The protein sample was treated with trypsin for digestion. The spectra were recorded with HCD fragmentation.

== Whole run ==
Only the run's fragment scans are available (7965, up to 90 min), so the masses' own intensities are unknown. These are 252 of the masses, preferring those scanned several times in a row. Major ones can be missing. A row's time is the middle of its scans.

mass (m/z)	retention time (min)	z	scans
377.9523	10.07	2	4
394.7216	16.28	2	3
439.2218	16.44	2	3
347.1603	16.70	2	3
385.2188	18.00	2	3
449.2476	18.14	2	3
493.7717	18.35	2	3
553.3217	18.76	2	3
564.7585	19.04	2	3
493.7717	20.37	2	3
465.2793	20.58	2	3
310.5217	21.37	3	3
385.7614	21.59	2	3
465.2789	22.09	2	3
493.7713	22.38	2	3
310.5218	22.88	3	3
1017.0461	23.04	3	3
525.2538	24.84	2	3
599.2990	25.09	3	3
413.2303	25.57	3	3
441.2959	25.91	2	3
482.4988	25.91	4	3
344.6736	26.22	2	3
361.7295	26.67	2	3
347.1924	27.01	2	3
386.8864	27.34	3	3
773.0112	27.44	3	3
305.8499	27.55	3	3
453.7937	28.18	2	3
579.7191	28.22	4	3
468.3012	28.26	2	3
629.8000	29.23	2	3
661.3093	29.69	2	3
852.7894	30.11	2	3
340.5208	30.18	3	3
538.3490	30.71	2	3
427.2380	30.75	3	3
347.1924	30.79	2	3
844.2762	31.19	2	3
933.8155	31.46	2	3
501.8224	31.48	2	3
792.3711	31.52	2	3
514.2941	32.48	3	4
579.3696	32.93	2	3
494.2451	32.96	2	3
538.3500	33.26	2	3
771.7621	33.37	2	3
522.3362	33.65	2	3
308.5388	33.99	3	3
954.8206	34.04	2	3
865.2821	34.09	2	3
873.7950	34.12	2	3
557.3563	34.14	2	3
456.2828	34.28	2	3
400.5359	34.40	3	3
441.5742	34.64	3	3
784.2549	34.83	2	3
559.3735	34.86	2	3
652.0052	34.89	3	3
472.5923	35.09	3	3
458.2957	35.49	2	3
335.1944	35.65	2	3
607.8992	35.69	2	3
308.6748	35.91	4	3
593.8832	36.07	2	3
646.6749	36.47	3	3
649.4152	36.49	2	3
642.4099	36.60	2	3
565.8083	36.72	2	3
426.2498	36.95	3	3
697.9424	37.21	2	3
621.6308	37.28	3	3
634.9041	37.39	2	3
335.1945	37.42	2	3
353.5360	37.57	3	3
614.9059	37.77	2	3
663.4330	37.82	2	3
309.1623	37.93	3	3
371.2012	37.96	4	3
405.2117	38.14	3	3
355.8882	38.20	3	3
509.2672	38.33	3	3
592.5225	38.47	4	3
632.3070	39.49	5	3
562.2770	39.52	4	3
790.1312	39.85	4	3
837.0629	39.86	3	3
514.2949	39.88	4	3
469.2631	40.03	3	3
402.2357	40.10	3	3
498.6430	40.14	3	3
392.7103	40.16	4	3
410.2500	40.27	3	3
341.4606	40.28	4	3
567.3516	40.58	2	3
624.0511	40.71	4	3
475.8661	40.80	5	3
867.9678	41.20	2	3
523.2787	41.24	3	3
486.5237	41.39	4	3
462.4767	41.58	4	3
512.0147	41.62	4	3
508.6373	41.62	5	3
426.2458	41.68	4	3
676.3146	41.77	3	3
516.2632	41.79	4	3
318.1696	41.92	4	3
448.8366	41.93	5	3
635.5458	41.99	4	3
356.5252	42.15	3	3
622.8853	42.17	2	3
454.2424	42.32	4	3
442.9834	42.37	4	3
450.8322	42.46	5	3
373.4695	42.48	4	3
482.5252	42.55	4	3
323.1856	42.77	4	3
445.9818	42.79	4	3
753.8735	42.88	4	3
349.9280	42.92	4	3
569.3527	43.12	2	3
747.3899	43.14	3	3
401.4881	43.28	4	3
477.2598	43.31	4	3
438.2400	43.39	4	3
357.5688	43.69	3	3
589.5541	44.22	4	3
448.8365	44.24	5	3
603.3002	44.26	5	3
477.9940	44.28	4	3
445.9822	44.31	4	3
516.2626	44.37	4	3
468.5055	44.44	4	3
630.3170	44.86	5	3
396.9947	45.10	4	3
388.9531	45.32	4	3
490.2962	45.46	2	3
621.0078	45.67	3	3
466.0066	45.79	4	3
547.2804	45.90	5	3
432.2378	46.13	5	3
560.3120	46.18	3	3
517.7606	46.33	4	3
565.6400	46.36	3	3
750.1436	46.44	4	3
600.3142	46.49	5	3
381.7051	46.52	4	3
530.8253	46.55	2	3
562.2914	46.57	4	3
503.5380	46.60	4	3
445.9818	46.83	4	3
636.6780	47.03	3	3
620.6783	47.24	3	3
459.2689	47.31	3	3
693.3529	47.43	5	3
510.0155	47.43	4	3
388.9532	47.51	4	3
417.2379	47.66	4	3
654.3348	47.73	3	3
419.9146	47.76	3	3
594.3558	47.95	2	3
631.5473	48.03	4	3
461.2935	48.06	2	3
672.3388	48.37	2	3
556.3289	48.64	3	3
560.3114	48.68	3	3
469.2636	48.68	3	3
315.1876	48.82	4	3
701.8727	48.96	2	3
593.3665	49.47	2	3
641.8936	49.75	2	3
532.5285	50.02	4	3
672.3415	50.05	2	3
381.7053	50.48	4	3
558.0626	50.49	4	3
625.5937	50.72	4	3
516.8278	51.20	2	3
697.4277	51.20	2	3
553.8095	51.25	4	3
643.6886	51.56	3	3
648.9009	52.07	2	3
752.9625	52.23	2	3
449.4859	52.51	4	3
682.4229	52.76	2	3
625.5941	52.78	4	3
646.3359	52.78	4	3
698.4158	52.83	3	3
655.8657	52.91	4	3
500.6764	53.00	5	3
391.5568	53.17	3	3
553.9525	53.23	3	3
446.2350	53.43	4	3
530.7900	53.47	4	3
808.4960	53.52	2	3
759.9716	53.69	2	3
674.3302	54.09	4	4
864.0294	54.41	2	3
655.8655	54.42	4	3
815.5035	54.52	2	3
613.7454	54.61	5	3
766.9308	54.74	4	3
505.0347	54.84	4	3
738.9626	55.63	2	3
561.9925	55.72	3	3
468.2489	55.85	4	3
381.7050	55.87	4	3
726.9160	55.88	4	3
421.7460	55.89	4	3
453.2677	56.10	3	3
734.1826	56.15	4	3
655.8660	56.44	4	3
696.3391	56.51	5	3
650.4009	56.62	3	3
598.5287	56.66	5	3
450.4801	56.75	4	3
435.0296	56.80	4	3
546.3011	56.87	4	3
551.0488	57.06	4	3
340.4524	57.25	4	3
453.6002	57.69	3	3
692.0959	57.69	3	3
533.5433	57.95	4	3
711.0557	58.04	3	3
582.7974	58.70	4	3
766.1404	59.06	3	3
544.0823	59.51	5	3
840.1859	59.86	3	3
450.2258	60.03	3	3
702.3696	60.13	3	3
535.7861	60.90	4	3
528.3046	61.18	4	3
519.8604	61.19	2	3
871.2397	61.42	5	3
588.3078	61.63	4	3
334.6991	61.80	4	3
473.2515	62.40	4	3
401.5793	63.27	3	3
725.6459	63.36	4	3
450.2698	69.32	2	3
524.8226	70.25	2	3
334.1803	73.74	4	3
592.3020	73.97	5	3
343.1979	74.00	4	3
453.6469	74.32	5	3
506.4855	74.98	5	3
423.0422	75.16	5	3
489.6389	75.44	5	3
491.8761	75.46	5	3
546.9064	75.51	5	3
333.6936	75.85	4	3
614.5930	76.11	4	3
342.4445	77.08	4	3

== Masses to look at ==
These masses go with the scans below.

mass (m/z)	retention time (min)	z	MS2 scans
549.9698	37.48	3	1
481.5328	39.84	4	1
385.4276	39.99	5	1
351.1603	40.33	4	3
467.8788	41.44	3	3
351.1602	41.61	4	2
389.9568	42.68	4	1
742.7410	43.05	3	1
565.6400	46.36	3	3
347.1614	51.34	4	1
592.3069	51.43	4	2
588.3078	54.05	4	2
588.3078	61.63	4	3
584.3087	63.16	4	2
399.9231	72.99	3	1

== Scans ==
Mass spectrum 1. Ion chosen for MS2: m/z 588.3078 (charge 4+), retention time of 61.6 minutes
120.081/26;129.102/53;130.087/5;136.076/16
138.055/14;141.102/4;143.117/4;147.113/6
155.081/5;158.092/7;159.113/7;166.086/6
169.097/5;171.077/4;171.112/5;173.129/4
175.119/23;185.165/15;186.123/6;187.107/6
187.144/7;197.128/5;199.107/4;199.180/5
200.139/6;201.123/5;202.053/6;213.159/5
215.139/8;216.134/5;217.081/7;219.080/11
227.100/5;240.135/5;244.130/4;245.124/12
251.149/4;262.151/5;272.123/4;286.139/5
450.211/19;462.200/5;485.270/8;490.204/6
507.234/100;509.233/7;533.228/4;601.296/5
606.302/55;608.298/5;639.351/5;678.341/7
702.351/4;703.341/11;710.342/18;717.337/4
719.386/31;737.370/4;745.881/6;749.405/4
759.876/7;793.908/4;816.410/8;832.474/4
Assignment: AM[+15.9949]KDAGISKSEIGDVILVGGMSR
Estimated probability: 99%
Peak annotations:
143.117,int GI-CO
155.081,b2-CH4SO
158.092,y1-NH3
171.112,int GI
173.129,int IS-CO
175.119,y1
185.165,int VI-CO
201.123,int IS
213.159,int VI
216.134,int SK
217.081,int SE
219.080,b2
244.130,int KD
245.124,y2-NH3
262.151,y2
272.123,int GDV
286.139,int IGD
450.211,y4
462.200,b4
490.204,y5-NH3
507.234,y5
606.302,y6
703.341,b7
710.342,b14^2+
719.386,y7
759.876,b15^2+
816.410,b16^2+
832.474,y8

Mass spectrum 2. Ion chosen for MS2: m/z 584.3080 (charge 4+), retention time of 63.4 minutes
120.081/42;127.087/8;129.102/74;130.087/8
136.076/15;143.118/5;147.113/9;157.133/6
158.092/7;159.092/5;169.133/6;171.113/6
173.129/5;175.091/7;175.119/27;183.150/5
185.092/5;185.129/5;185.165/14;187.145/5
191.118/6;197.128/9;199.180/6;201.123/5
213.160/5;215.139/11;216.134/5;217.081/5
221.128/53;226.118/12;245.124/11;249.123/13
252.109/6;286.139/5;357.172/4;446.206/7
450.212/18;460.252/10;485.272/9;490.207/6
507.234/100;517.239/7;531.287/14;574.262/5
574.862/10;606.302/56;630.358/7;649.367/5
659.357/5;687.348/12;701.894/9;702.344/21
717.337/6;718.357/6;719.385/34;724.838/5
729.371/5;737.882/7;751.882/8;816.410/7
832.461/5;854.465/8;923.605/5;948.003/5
Relative to scan 1, this peptide measures about 16.00 Da lighter. Recurring here: that scan's y1, y4, y5, y6, y7 and y8. Shifted by that mass, divided by the ion's charge: scan 1's b4 to 446.206, b7 to 687.348, b14^2+ to 702.344, b15^2+ to 751.882.
Assignment: AMKDAGISKSEIGDVILVGGMSR
Estimated probability: 99%
Peak annotations:
143.118,int GI-CO
158.092,y1-NH3
171.113,int GI
173.129,int IS-CO
175.091,a2
175.119,y1
185.165,int VI-CO
201.123,int IS
213.160,int VI
216.134,int SK
217.081,int SE
245.124,y2-NH3
286.139,int IGD
446.206,b4
450.212,y4
490.207,y5-NH3
507.234,y5
517.239,b5
574.262,b6
606.302,y6
659.357,a7
687.348,b7
702.344,b14^2+
719.385,y7
751.882,b15^2+
832.461,y8

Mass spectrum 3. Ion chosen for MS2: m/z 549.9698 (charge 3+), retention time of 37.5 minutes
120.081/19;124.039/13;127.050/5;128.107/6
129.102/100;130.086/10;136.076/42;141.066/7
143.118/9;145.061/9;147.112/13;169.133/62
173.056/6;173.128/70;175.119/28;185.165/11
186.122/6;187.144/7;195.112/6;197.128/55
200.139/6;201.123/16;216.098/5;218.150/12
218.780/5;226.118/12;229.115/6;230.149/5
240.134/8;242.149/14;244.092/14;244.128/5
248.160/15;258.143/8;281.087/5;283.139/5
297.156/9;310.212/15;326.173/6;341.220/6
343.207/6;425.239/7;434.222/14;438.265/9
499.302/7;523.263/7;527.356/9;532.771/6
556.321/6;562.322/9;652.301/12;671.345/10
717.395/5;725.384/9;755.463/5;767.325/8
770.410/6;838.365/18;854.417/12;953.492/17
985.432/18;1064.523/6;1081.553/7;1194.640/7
Assignment: SGLPVIQVEYKGETK
Estimated probability: 99%
Peak annotations:
127.050,b2-H2O
129.102,y1-H2O
130.086,y1-NH3
136.076,imm. Y
145.061,b2
147.112,y1
230.149,a3
240.134,b3-H2O
248.160,y2
258.143,b3
310.212,int LPV
341.220,int VIQ
434.222,y4
532.771,y9-NH3^2+
562.322,y5
725.384,y6
854.417,y7
953.492,y8
1064.523,y9-NH3
1081.553,y9
1194.640,y10
Probable second peptide in the scan: SIYGDKFADENFSR, 3+, precursor 550.26. Ions: y1 175.119, b2 201.123, y4 523.263, y5 652.301, y7 838.365, y8 985.432

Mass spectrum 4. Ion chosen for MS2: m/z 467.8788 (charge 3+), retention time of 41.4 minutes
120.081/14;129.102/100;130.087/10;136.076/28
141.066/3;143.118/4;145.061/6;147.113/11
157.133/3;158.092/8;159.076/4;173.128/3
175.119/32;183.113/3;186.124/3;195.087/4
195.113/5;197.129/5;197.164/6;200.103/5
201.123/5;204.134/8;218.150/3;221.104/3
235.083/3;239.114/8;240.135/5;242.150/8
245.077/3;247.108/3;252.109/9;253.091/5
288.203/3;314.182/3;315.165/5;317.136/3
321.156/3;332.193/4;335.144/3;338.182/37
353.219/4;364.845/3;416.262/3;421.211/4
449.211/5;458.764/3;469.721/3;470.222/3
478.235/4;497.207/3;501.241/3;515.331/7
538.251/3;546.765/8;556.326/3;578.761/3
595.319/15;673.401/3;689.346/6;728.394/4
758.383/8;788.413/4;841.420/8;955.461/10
Assignment: SGTHNM[+15.9949]YKEYR
Estimated probability: 99%
Peak annotations:
136.076,imm. Y
145.061,b2
158.092,y1-NH3
175.119,y1
321.156,y2-NH3
338.182,y2
449.211,y3-H2O
497.207,b5
546.765,y8-CH4SO^2+
578.761,y8^2+
595.319,y4
758.383,y5
841.420,y6-CH4SO
955.461,y7-CH4SO

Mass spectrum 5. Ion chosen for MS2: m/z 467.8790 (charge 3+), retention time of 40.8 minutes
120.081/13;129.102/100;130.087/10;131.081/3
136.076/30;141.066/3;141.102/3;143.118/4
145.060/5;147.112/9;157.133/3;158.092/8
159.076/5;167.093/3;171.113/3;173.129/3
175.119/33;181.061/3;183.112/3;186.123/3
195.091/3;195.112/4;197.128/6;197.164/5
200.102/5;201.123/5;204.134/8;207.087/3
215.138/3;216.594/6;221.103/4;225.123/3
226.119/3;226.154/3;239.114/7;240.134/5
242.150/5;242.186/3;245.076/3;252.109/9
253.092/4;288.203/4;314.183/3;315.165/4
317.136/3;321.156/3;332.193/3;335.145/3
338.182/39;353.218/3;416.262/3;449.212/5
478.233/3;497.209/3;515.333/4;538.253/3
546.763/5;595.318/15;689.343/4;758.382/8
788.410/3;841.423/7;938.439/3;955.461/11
Same precursor as scan 4. The peaks in common include scan 4's b2, b5, y1, y2, y4 and y5.
Assignment: SGTHNM[+15.9949]YKEYR
Estimated probability: 99%
Peak annotations:
136.076,imm. Y
145.060,b2
158.092,y1-NH3
175.119,y1
321.156,y2-NH3
338.182,y2
449.212,y3-H2O
497.209,b5
595.318,y4
758.382,y5
841.423,y6-CH4SO
955.461,y7-CH4SO

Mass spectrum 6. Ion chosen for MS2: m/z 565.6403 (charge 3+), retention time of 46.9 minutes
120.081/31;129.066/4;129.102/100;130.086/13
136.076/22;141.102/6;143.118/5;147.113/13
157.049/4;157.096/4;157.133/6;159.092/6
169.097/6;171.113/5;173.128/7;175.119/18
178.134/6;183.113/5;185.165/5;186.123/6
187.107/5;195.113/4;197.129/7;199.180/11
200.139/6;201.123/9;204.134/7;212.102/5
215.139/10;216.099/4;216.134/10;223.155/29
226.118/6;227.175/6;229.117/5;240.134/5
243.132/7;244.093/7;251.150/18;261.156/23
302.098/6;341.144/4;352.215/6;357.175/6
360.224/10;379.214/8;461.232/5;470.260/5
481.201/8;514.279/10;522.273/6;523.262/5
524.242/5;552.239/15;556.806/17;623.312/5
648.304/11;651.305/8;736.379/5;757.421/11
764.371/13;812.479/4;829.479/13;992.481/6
Assignment: HIDDAVSKGGELLVGGK
Estimated probability: 99%
Peak annotations:
129.102,y1-H2O
130.086,y1-NH3
147.113,y1
186.123,y2-H2O
187.107,y2-NH3
204.134,y2
223.155,a2
244.093,int GGE
251.150,b2
261.156,y3
302.098,int DDA
357.175,int GGEL
360.224,y4
481.201,b4
524.242,a5
552.239,b5
623.312,a6
651.305,b6
829.479,y9

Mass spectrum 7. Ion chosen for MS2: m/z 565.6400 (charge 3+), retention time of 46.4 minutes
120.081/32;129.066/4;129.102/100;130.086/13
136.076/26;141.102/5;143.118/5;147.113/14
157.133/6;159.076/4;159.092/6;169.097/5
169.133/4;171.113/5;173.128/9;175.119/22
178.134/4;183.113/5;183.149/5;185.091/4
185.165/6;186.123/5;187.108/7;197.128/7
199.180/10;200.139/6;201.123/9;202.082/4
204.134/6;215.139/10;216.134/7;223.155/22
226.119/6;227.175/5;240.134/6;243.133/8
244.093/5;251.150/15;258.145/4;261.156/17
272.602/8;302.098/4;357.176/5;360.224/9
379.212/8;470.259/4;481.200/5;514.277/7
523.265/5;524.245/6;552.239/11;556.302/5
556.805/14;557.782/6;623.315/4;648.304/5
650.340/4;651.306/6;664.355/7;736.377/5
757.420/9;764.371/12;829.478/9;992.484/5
The same precursor as scan 6. Recurring here: scan 6's b4, b5, b6, y1, y2, y3, y4 and y9.
Assignment: HIDDAVSKGGELLVGGK
Estimated probability: 99%
Peak annotations:
129.102,y1-H2O
130.086,y1-NH3
147.113,y1
186.123,y2-H2O
187.108,y2-NH3
204.134,y2
223.155,a2
240.134,int AVS-H2O
244.093,int GGE
251.150,b2
258.145,int AVS
261.156,y3
302.098,int DDA
357.176,int GGEL
360.224,y4
481.200,b4
524.245,a5
552.239,b5
623.315,a6
651.306,b6
829.478,y9

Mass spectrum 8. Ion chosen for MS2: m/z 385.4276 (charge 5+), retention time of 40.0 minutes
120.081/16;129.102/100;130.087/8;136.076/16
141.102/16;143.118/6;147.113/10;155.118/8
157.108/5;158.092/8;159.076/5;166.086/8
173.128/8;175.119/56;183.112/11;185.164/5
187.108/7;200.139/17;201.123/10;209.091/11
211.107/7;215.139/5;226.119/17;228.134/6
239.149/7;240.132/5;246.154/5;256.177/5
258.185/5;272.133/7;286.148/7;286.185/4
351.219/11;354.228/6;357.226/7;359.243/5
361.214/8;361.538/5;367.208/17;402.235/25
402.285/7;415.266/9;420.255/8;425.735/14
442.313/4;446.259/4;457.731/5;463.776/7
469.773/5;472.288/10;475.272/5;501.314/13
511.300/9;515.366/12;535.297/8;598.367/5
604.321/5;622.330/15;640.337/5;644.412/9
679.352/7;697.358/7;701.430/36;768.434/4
Assignment: NIEVRPASINKGEIVKR
Estimated probability: 99%
Peak annotations:
157.108,y1-H2O
158.092,y1-NH3
175.119,y1
200.139,a2
211.107,b2-NH3
228.134,b2
258.185,y4^2+
286.185,y2-NH3
351.219,y6^2+
402.285,y3
415.266,y7^2+
463.776,y8-NH3^2+
472.288,y8^2+
515.366,y4
644.412,y5
701.430,y6

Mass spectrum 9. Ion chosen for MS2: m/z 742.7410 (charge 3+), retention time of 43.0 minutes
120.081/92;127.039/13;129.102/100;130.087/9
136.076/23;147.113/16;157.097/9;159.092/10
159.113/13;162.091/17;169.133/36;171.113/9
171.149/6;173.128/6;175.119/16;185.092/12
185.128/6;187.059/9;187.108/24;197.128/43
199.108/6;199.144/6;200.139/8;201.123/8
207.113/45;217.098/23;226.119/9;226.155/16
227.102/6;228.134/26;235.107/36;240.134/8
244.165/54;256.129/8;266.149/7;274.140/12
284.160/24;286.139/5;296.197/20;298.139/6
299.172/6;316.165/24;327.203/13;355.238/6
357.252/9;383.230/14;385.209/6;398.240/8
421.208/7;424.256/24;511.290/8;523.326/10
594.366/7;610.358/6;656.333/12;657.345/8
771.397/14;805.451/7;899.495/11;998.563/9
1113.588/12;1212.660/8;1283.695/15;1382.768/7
Assignment: FSVSPVVQVAVDVKNANDLPK
Estimated probability: 99%
Peak annotations:
120.081,imm. F
129.102,y1-H2O
130.087,y1-NH3
147.113,y1
207.113,a2
217.098,b2-H2O
226.155,y2-H2O
235.107,b2
244.165,y2
256.129,int SVS-H2O
266.149,int VSP-H2O
274.140,int SVS
284.160,int VSP
286.139,int AVD
296.197,int PVV
299.172,int QVA
316.165,b3-H2O
327.203,int VVQ
357.252,y3
383.230,int VSPV
385.209,int VAVD
398.240,int VQVA
421.208,b4
424.256,int PVVQ
523.326,int PVVQV
771.397,y7
805.451,y15^2+
899.495,y8
998.563,y9
1113.588,y10
1212.660,y11
1283.695,y12
1382.768,y13

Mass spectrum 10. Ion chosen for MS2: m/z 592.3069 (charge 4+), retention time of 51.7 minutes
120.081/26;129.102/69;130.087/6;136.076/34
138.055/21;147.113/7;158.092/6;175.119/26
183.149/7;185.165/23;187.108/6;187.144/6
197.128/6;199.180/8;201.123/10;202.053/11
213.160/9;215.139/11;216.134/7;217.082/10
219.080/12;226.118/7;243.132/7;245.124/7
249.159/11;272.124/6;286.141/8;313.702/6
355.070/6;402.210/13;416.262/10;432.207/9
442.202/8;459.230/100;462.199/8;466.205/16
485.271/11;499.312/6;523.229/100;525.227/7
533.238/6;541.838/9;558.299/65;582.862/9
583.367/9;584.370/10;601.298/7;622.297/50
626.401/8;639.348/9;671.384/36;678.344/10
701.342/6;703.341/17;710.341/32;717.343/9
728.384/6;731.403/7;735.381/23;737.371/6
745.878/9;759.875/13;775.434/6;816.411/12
Relative to scan 1, this peptide measures about 16.00 Da heavier. The peaks in common include that scan's b2, b4, b7, b14^2+, b15^2+, b16^2+ and y1. Moved by the same mass: scan 1's y4 to 466.205, y5 to 523.229, y6 to 622.297, y7 to 735.381.
Assignment: AM[+15.9949]KDAGISKSEIGDVILVGGM[+15.9949]SR
Estimated probability: 99%
Peak annotations:
158.092,y1-NH3
175.119,y1
219.080,b2
245.124,y2-NH3
272.124,int GDV
286.141,int IGD
402.210,y4-CH4SO
432.207,int SKSE
459.230,y5-CH4SO
462.199,b4
466.205,y4
523.229,y5
533.238,b5
558.299,y6-CH4SO
622.297,y6
639.348,b7-CH4SO
671.384,y7-CH4SO
701.342,b14-H2O^2+
703.341,b7
710.341,b14^2+
735.381,y7
759.875,b15^2+
816.411,b16^2+

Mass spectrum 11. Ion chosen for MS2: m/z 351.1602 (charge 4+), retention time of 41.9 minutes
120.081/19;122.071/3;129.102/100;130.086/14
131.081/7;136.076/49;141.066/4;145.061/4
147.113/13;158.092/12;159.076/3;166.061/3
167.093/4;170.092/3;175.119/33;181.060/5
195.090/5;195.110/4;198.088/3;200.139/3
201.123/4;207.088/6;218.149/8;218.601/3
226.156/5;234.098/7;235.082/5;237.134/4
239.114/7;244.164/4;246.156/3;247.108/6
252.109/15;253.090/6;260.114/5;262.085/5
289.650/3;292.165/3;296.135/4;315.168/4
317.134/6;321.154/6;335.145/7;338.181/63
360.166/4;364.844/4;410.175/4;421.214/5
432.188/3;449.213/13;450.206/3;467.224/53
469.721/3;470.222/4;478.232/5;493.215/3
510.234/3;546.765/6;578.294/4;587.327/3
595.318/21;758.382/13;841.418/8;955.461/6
The same neutral mass as scan 4, at another charge and at about the same time. The peaks in common include that scan's b2, y1, y2, y4 and y5.
Assignment: SGTHNM[+15.9949]YKEYR
Estimated probability: 99%
Peak annotations:
131.081,int GT-CO
136.076,imm. Y
141.066,int GT-H2O
145.061,b2
158.092,y1-NH3
159.076,int GT
175.119,y1
239.114,int TH
252.109,int HN
262.085,int NM[+15.9949]
289.650,y4-NH3^2+
292.165,int YK
296.135,int GTH
321.154,y2-NH3
338.181,y2
410.175,int GTHN
449.213,y3-H2O
467.224,y3
478.232,y7-CH4SO^2+
510.234,y7^2+
578.294,y4-NH3
595.318,y4
758.382,y5
841.418,y6-CH4SO
955.461,y7-CH4SO

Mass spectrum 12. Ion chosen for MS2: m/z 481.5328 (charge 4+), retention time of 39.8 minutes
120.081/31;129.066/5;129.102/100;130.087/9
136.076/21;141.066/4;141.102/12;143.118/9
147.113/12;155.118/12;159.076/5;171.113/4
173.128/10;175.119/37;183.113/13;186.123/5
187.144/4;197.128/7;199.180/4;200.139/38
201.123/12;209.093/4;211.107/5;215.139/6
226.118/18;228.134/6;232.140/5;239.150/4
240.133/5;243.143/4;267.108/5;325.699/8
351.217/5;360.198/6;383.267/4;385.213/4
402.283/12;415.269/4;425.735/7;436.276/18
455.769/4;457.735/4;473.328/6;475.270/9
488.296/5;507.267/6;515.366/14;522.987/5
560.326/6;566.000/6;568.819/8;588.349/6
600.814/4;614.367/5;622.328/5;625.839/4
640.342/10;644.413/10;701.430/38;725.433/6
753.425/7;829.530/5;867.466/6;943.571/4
The same neutral mass as scan 8, in a different charge state and at about the same time. The peaks in common include that scan's b2, y1, y3, y4, y5, y6, y6^2+ and y7^2+.
Assignment: NIEVRPASINKGEIVKR
Estimated probability: 99%
Peak annotations:
175.119,y1
200.139,a2
211.107,b2-NH3
228.134,b2
351.217,y6^2+
402.283,y3
415.269,y7^2+
515.366,y4
522.987,y14^3+
566.000,y15^3+
644.413,y5
701.430,y6
725.433,y13-H2O^2+
829.530,y7
867.466,b8
943.571,y8

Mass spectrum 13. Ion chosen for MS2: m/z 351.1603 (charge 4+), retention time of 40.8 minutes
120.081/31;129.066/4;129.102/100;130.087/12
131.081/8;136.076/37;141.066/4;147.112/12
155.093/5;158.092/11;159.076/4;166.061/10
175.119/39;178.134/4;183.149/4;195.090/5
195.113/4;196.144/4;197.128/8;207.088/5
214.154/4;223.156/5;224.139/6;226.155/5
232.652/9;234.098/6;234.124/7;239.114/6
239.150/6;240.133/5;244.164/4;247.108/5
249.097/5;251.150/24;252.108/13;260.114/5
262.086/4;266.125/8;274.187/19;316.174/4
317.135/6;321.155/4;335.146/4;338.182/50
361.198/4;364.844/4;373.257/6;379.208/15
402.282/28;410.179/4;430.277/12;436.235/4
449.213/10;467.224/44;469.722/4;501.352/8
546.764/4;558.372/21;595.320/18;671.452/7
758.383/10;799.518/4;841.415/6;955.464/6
The same precursor as scan 11. Shared peaks include that scan's y1, y2, y3, y4 and y5.
Assignment: SGTHNM[+15.9949]YKEYR
Estimated probability: 99%
Peak annotations:
136.076,imm. Y
158.092,y1-NH3
175.119,y1
321.155,y2-NH3
338.182,y2
410.179,int GTHN
449.213,y3-H2O
467.224,y3
595.320,y4
758.383,y5
841.415,y6-CH4SO
955.464,y7-CH4SO

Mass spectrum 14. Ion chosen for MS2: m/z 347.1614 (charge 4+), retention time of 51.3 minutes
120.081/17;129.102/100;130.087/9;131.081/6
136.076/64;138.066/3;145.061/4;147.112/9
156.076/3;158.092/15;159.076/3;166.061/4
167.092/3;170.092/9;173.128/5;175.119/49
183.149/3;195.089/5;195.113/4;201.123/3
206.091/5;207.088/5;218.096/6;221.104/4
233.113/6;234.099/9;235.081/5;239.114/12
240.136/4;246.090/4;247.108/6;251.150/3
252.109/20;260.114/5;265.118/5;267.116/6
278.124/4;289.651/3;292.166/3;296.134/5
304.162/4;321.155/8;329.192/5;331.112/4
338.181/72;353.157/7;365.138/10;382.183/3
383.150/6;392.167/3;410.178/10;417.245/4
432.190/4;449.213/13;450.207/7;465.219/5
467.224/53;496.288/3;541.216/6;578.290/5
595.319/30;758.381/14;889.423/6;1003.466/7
Compared with scan 11, this peptide measures about 16.00 Da lighter. Recurring here: that scan's b2, y1, y2, y3, y4 and y5.
Assignment: SGTHNMYKEYR
Estimated probability: 99%
Peak annotations:
131.081,int GT-CO
136.076,imm. Y
145.061,b2
158.092,y1-NH3
159.076,int GT
175.119,y1
218.096,int NM-CO
221.104,int TH-H2O
239.114,int TH
246.090,int NM
252.109,int HN
278.124,int GTH-H2O
289.651,y4-NH3^2+
292.166,int YK
296.134,int GTH
321.155,y2-NH3
338.181,y2
353.157,int THN
383.150,int HNM
410.178,int GTHN
449.213,y3-H2O
467.224,y3
578.290,y4-NH3
595.319,y4
758.381,y5
889.423,y6
1003.466,y7

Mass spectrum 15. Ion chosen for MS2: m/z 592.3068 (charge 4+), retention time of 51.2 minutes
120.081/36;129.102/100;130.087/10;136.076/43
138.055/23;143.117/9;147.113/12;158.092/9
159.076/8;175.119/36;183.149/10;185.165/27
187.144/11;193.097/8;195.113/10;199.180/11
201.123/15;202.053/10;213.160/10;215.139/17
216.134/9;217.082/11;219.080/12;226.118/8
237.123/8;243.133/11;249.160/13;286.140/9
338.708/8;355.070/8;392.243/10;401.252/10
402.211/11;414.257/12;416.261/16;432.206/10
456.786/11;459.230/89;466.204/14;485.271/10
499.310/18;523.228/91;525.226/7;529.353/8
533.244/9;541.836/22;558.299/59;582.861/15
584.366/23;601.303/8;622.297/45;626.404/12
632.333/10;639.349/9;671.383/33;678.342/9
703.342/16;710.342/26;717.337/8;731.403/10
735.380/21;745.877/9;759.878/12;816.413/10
The same precursor as scan 10. The peaks in common include that scan's b14^2+, b15^2+, b16^2+, y1, y4, y5, y6 and y7.
Assignment: AM[+15.9949]KDAGISKSEIGDVILVGGM[+15.9949]SR
Estimated probability: 90%
Peak annotations:
158.092,y1-NH3
175.119,y1
219.080,b2
286.140,int IGD
402.211,y4-CH4SO
432.206,int SKSE
459.230,y5-CH4SO
466.204,y4
523.228,y5
558.299,y6-CH4SO
622.297,y6
639.349,b7-CH4SO
671.383,y7-CH4SO
703.342,b7
710.342,b14^2+
735.380,y7
759.878,b15^2+
816.413,b16^2+

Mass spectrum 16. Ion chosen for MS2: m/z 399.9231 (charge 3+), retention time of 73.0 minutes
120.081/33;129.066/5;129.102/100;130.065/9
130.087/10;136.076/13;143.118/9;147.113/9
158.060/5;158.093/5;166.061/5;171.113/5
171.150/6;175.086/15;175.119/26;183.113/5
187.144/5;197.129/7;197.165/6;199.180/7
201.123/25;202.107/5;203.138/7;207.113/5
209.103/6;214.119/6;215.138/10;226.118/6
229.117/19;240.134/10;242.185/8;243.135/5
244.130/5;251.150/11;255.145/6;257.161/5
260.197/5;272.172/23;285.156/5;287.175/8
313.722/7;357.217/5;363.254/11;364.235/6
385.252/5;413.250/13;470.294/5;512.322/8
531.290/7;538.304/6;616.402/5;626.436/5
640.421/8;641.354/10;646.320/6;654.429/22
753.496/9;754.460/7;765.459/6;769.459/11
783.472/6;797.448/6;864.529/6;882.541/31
Assignment: IKKAGGVVELIA
Estimated probability: 90%
Peak annotations:
203.138,y2
242.185,b2
626.436,a7
654.429,b7
753.496,b8
864.529,b9-H2O
882.541,b9

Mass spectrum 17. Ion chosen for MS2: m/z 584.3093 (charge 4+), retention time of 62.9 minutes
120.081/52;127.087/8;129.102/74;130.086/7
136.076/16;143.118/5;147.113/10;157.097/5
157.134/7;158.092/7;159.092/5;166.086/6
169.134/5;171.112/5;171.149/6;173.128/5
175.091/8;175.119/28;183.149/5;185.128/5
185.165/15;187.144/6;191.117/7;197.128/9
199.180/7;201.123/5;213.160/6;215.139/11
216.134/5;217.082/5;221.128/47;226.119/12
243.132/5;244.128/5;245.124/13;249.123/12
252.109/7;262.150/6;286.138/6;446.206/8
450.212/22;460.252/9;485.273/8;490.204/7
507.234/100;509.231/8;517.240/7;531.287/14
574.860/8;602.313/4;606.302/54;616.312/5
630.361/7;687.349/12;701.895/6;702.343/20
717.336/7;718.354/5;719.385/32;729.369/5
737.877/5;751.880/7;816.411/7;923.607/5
The same precursor as scan 2. Recurring here: that scan's b7, b14^2+, b15^2+, y1, y4, y5, y6 and y7.
Assignment: AMKDAGISKSEIGDVILVGGMSR
Estimated probability: 99%
Peak annotations:
129.102,int VG-CO
143.118,int GI-CO
157.097,int VG
158.092,y1-NH3
171.112,int GI
173.128,int IS-CO
175.091,a2
175.119,y1
185.165,int VI-CO
201.123,int IS
213.160,int VI
215.139,int EI-CO
216.134,int SK
217.082,int SE
243.132,int EI
244.128,int KD
245.124,y2-NH3
262.150,y2
286.138,int IGD
446.206,b4
450.212,y4
490.204,y5-NH3
507.234,y5
517.240,b5
606.302,y6
687.349,b7
702.343,b14^2+
719.385,y7
751.880,b15^2+

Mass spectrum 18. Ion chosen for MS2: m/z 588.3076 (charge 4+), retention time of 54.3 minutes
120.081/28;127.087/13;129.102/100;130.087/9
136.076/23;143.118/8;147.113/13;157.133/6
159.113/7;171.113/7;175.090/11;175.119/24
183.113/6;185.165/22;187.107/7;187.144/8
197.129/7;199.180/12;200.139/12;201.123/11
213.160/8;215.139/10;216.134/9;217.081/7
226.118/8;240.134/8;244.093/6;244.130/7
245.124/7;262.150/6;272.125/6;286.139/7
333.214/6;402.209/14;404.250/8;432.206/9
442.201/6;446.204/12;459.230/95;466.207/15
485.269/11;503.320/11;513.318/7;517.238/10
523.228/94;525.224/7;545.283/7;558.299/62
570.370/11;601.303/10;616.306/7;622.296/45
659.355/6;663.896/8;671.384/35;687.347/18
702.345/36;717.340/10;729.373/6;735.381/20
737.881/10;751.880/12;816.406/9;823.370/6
Compared with scan 15, the neutral mass is about 16.00 Da lighter. The peaks in common include that scan's y1, y4, y5, y6 and y7. Shifted by that mass, divided by the ion's charge: that scan's b7 to 687.347, b14^2+ to 702.345, b15^2+ to 751.880.
Assignment: AMKDAGISKSEIGDVILVGGM[+15.9949]SR
Estimated probability: 98%
Peak annotations:
175.090,a2
175.119,y1
244.093,int DAG
245.124,y2-NH3
262.150,y2
272.125,int GDV
286.139,int IGD
402.209,y4-CH4SO
432.206,int SKSE
446.204,b4
459.230,y5-CH4SO
466.207,y4
517.238,b5
523.228,y5
558.299,y6-CH4SO
622.296,y6
659.355,a7
671.384,y7-CH4SO
687.347,b7
702.345,b14^2+
735.381,y7
751.880,b15^2+

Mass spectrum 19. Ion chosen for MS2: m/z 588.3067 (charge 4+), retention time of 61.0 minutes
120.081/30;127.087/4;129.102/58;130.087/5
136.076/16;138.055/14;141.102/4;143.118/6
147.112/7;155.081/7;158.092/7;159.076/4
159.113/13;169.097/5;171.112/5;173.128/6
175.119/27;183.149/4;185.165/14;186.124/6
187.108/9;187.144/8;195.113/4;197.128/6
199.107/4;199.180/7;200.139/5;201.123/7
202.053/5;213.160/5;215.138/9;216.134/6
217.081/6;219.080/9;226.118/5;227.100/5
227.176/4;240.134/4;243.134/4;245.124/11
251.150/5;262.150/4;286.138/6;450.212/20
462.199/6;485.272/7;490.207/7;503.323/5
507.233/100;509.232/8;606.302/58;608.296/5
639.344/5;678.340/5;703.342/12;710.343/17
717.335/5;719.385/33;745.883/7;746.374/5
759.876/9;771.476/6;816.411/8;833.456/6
Same precursor as scan 1. The peaks in common include that scan's b15^2+, b16^2+, y1, y2, y4, y5, y6 and y7.
Assignment: AM[+15.9949]KDAGISKSEIGDVILVGGMSR
Estimated probability: 99%
Peak annotations:
143.118,int GI-CO
155.081,b2-CH4SO
158.092,y1-NH3
171.112,int GI
173.128,int IS-CO
175.119,y1
185.165,int VI-CO
199.180,int IL-CO
201.123,int IS
213.160,int VI
215.138,int EI-CO
216.134,int SK
217.081,int SE
219.080,b2
227.176,int IL
243.134,int EI
245.124,y2-NH3
262.150,y2
286.138,int IGD
450.212,y4
462.199,b4
490.207,y5-NH3
507.233,y5
606.302,y6
639.344,b7-CH4SO
703.342,b7
710.343,b14^2+
719.385,y7
759.876,b15^2+
816.411,b16^2+

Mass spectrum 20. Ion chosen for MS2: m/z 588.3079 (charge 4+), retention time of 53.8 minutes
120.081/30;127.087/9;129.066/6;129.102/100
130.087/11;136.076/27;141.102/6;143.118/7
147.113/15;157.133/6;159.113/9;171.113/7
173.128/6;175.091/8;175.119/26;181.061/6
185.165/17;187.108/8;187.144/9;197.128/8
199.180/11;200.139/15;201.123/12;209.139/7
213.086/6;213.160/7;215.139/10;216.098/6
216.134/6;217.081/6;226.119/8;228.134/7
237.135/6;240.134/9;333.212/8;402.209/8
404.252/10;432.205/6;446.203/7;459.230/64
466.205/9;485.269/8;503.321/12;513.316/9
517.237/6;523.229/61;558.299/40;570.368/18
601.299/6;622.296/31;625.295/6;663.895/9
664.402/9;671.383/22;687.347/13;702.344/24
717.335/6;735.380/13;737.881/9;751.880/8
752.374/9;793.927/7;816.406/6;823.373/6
Same precursor as scan 18. Recurring here: scan 18's b7, b14^2+, b15^2+, y1, y4, y5, y6 and y7.
Assignment: AMKDAGISKSEIGDVILVGGM[+15.9949]SR
Estimated probability: 90%
Peak annotations:
175.091,a2
175.119,y1
402.209,y4-CH4SO
432.205,int SKSE
446.203,b4
459.230,y5-CH4SO
466.205,y4
523.229,y5
558.299,y6-CH4SO
622.296,y6
671.383,y7-CH4SO
687.347,b7
702.344,b14^2+
735.380,y7
751.880,b15^2+

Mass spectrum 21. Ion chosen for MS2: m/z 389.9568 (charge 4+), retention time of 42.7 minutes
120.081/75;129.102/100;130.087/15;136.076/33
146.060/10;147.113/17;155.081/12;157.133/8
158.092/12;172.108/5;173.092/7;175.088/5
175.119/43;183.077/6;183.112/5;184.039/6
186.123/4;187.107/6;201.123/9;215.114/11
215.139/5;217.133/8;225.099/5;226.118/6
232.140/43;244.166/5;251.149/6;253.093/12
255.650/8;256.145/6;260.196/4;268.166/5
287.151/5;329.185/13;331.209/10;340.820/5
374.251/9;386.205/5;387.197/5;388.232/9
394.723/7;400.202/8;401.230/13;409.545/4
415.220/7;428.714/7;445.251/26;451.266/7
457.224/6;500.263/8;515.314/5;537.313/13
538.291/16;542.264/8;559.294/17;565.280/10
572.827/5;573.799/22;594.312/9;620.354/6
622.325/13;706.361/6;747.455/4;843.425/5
Assignment: EAIPFRHFNGGVGR
Estimated probability: 99%
Peak annotations:
120.081,imm. F
158.092,y1-NH3
173.092,a2
175.119,y1
183.077,b2-H2O
215.114,y2-NH3
232.140,y2
331.209,y3
388.232,y4
401.230,int PFR
415.220,y11^3+
445.251,y5
500.263,y9^2+
538.291,int PFRH
542.264,y6-NH3
559.294,y6
565.280,y10-NH3^2+
573.799,y10^2+
622.325,y11^2+
706.361,y7
843.425,y8

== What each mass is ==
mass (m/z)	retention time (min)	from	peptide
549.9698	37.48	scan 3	SGLPVIQVEYKGETK
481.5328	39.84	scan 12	NIEVRPASINKGEIVKR
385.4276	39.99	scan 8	NIEVRPASINKGEIVKR
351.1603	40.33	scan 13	SGTHNM[+15.9949]YKEYR
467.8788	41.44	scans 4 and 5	SGTHNM[+15.9949]YKEYR
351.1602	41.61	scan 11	SGTHNM[+15.9949]YKEYR
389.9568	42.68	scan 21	EAIPFRHFNGGVGR
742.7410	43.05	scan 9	FSVSPVVQVAVDVKNANDLPK
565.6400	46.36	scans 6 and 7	HIDDAVSKGGELLVGGK
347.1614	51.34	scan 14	SGTHNMYKEYR
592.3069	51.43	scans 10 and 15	AM[+15.9949]KDAGISKSEIGDVILVGGM[+15.9949]SR
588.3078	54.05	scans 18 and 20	AMKDAGISKSEIGDVILVGGM[+15.9949]SR
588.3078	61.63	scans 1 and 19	AM[+15.9949]KDAGISKSEIGDVILVGGMSR
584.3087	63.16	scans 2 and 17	AMKDAGISKSEIGDVILVGGMSR
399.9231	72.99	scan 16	IKKAGGVVELIA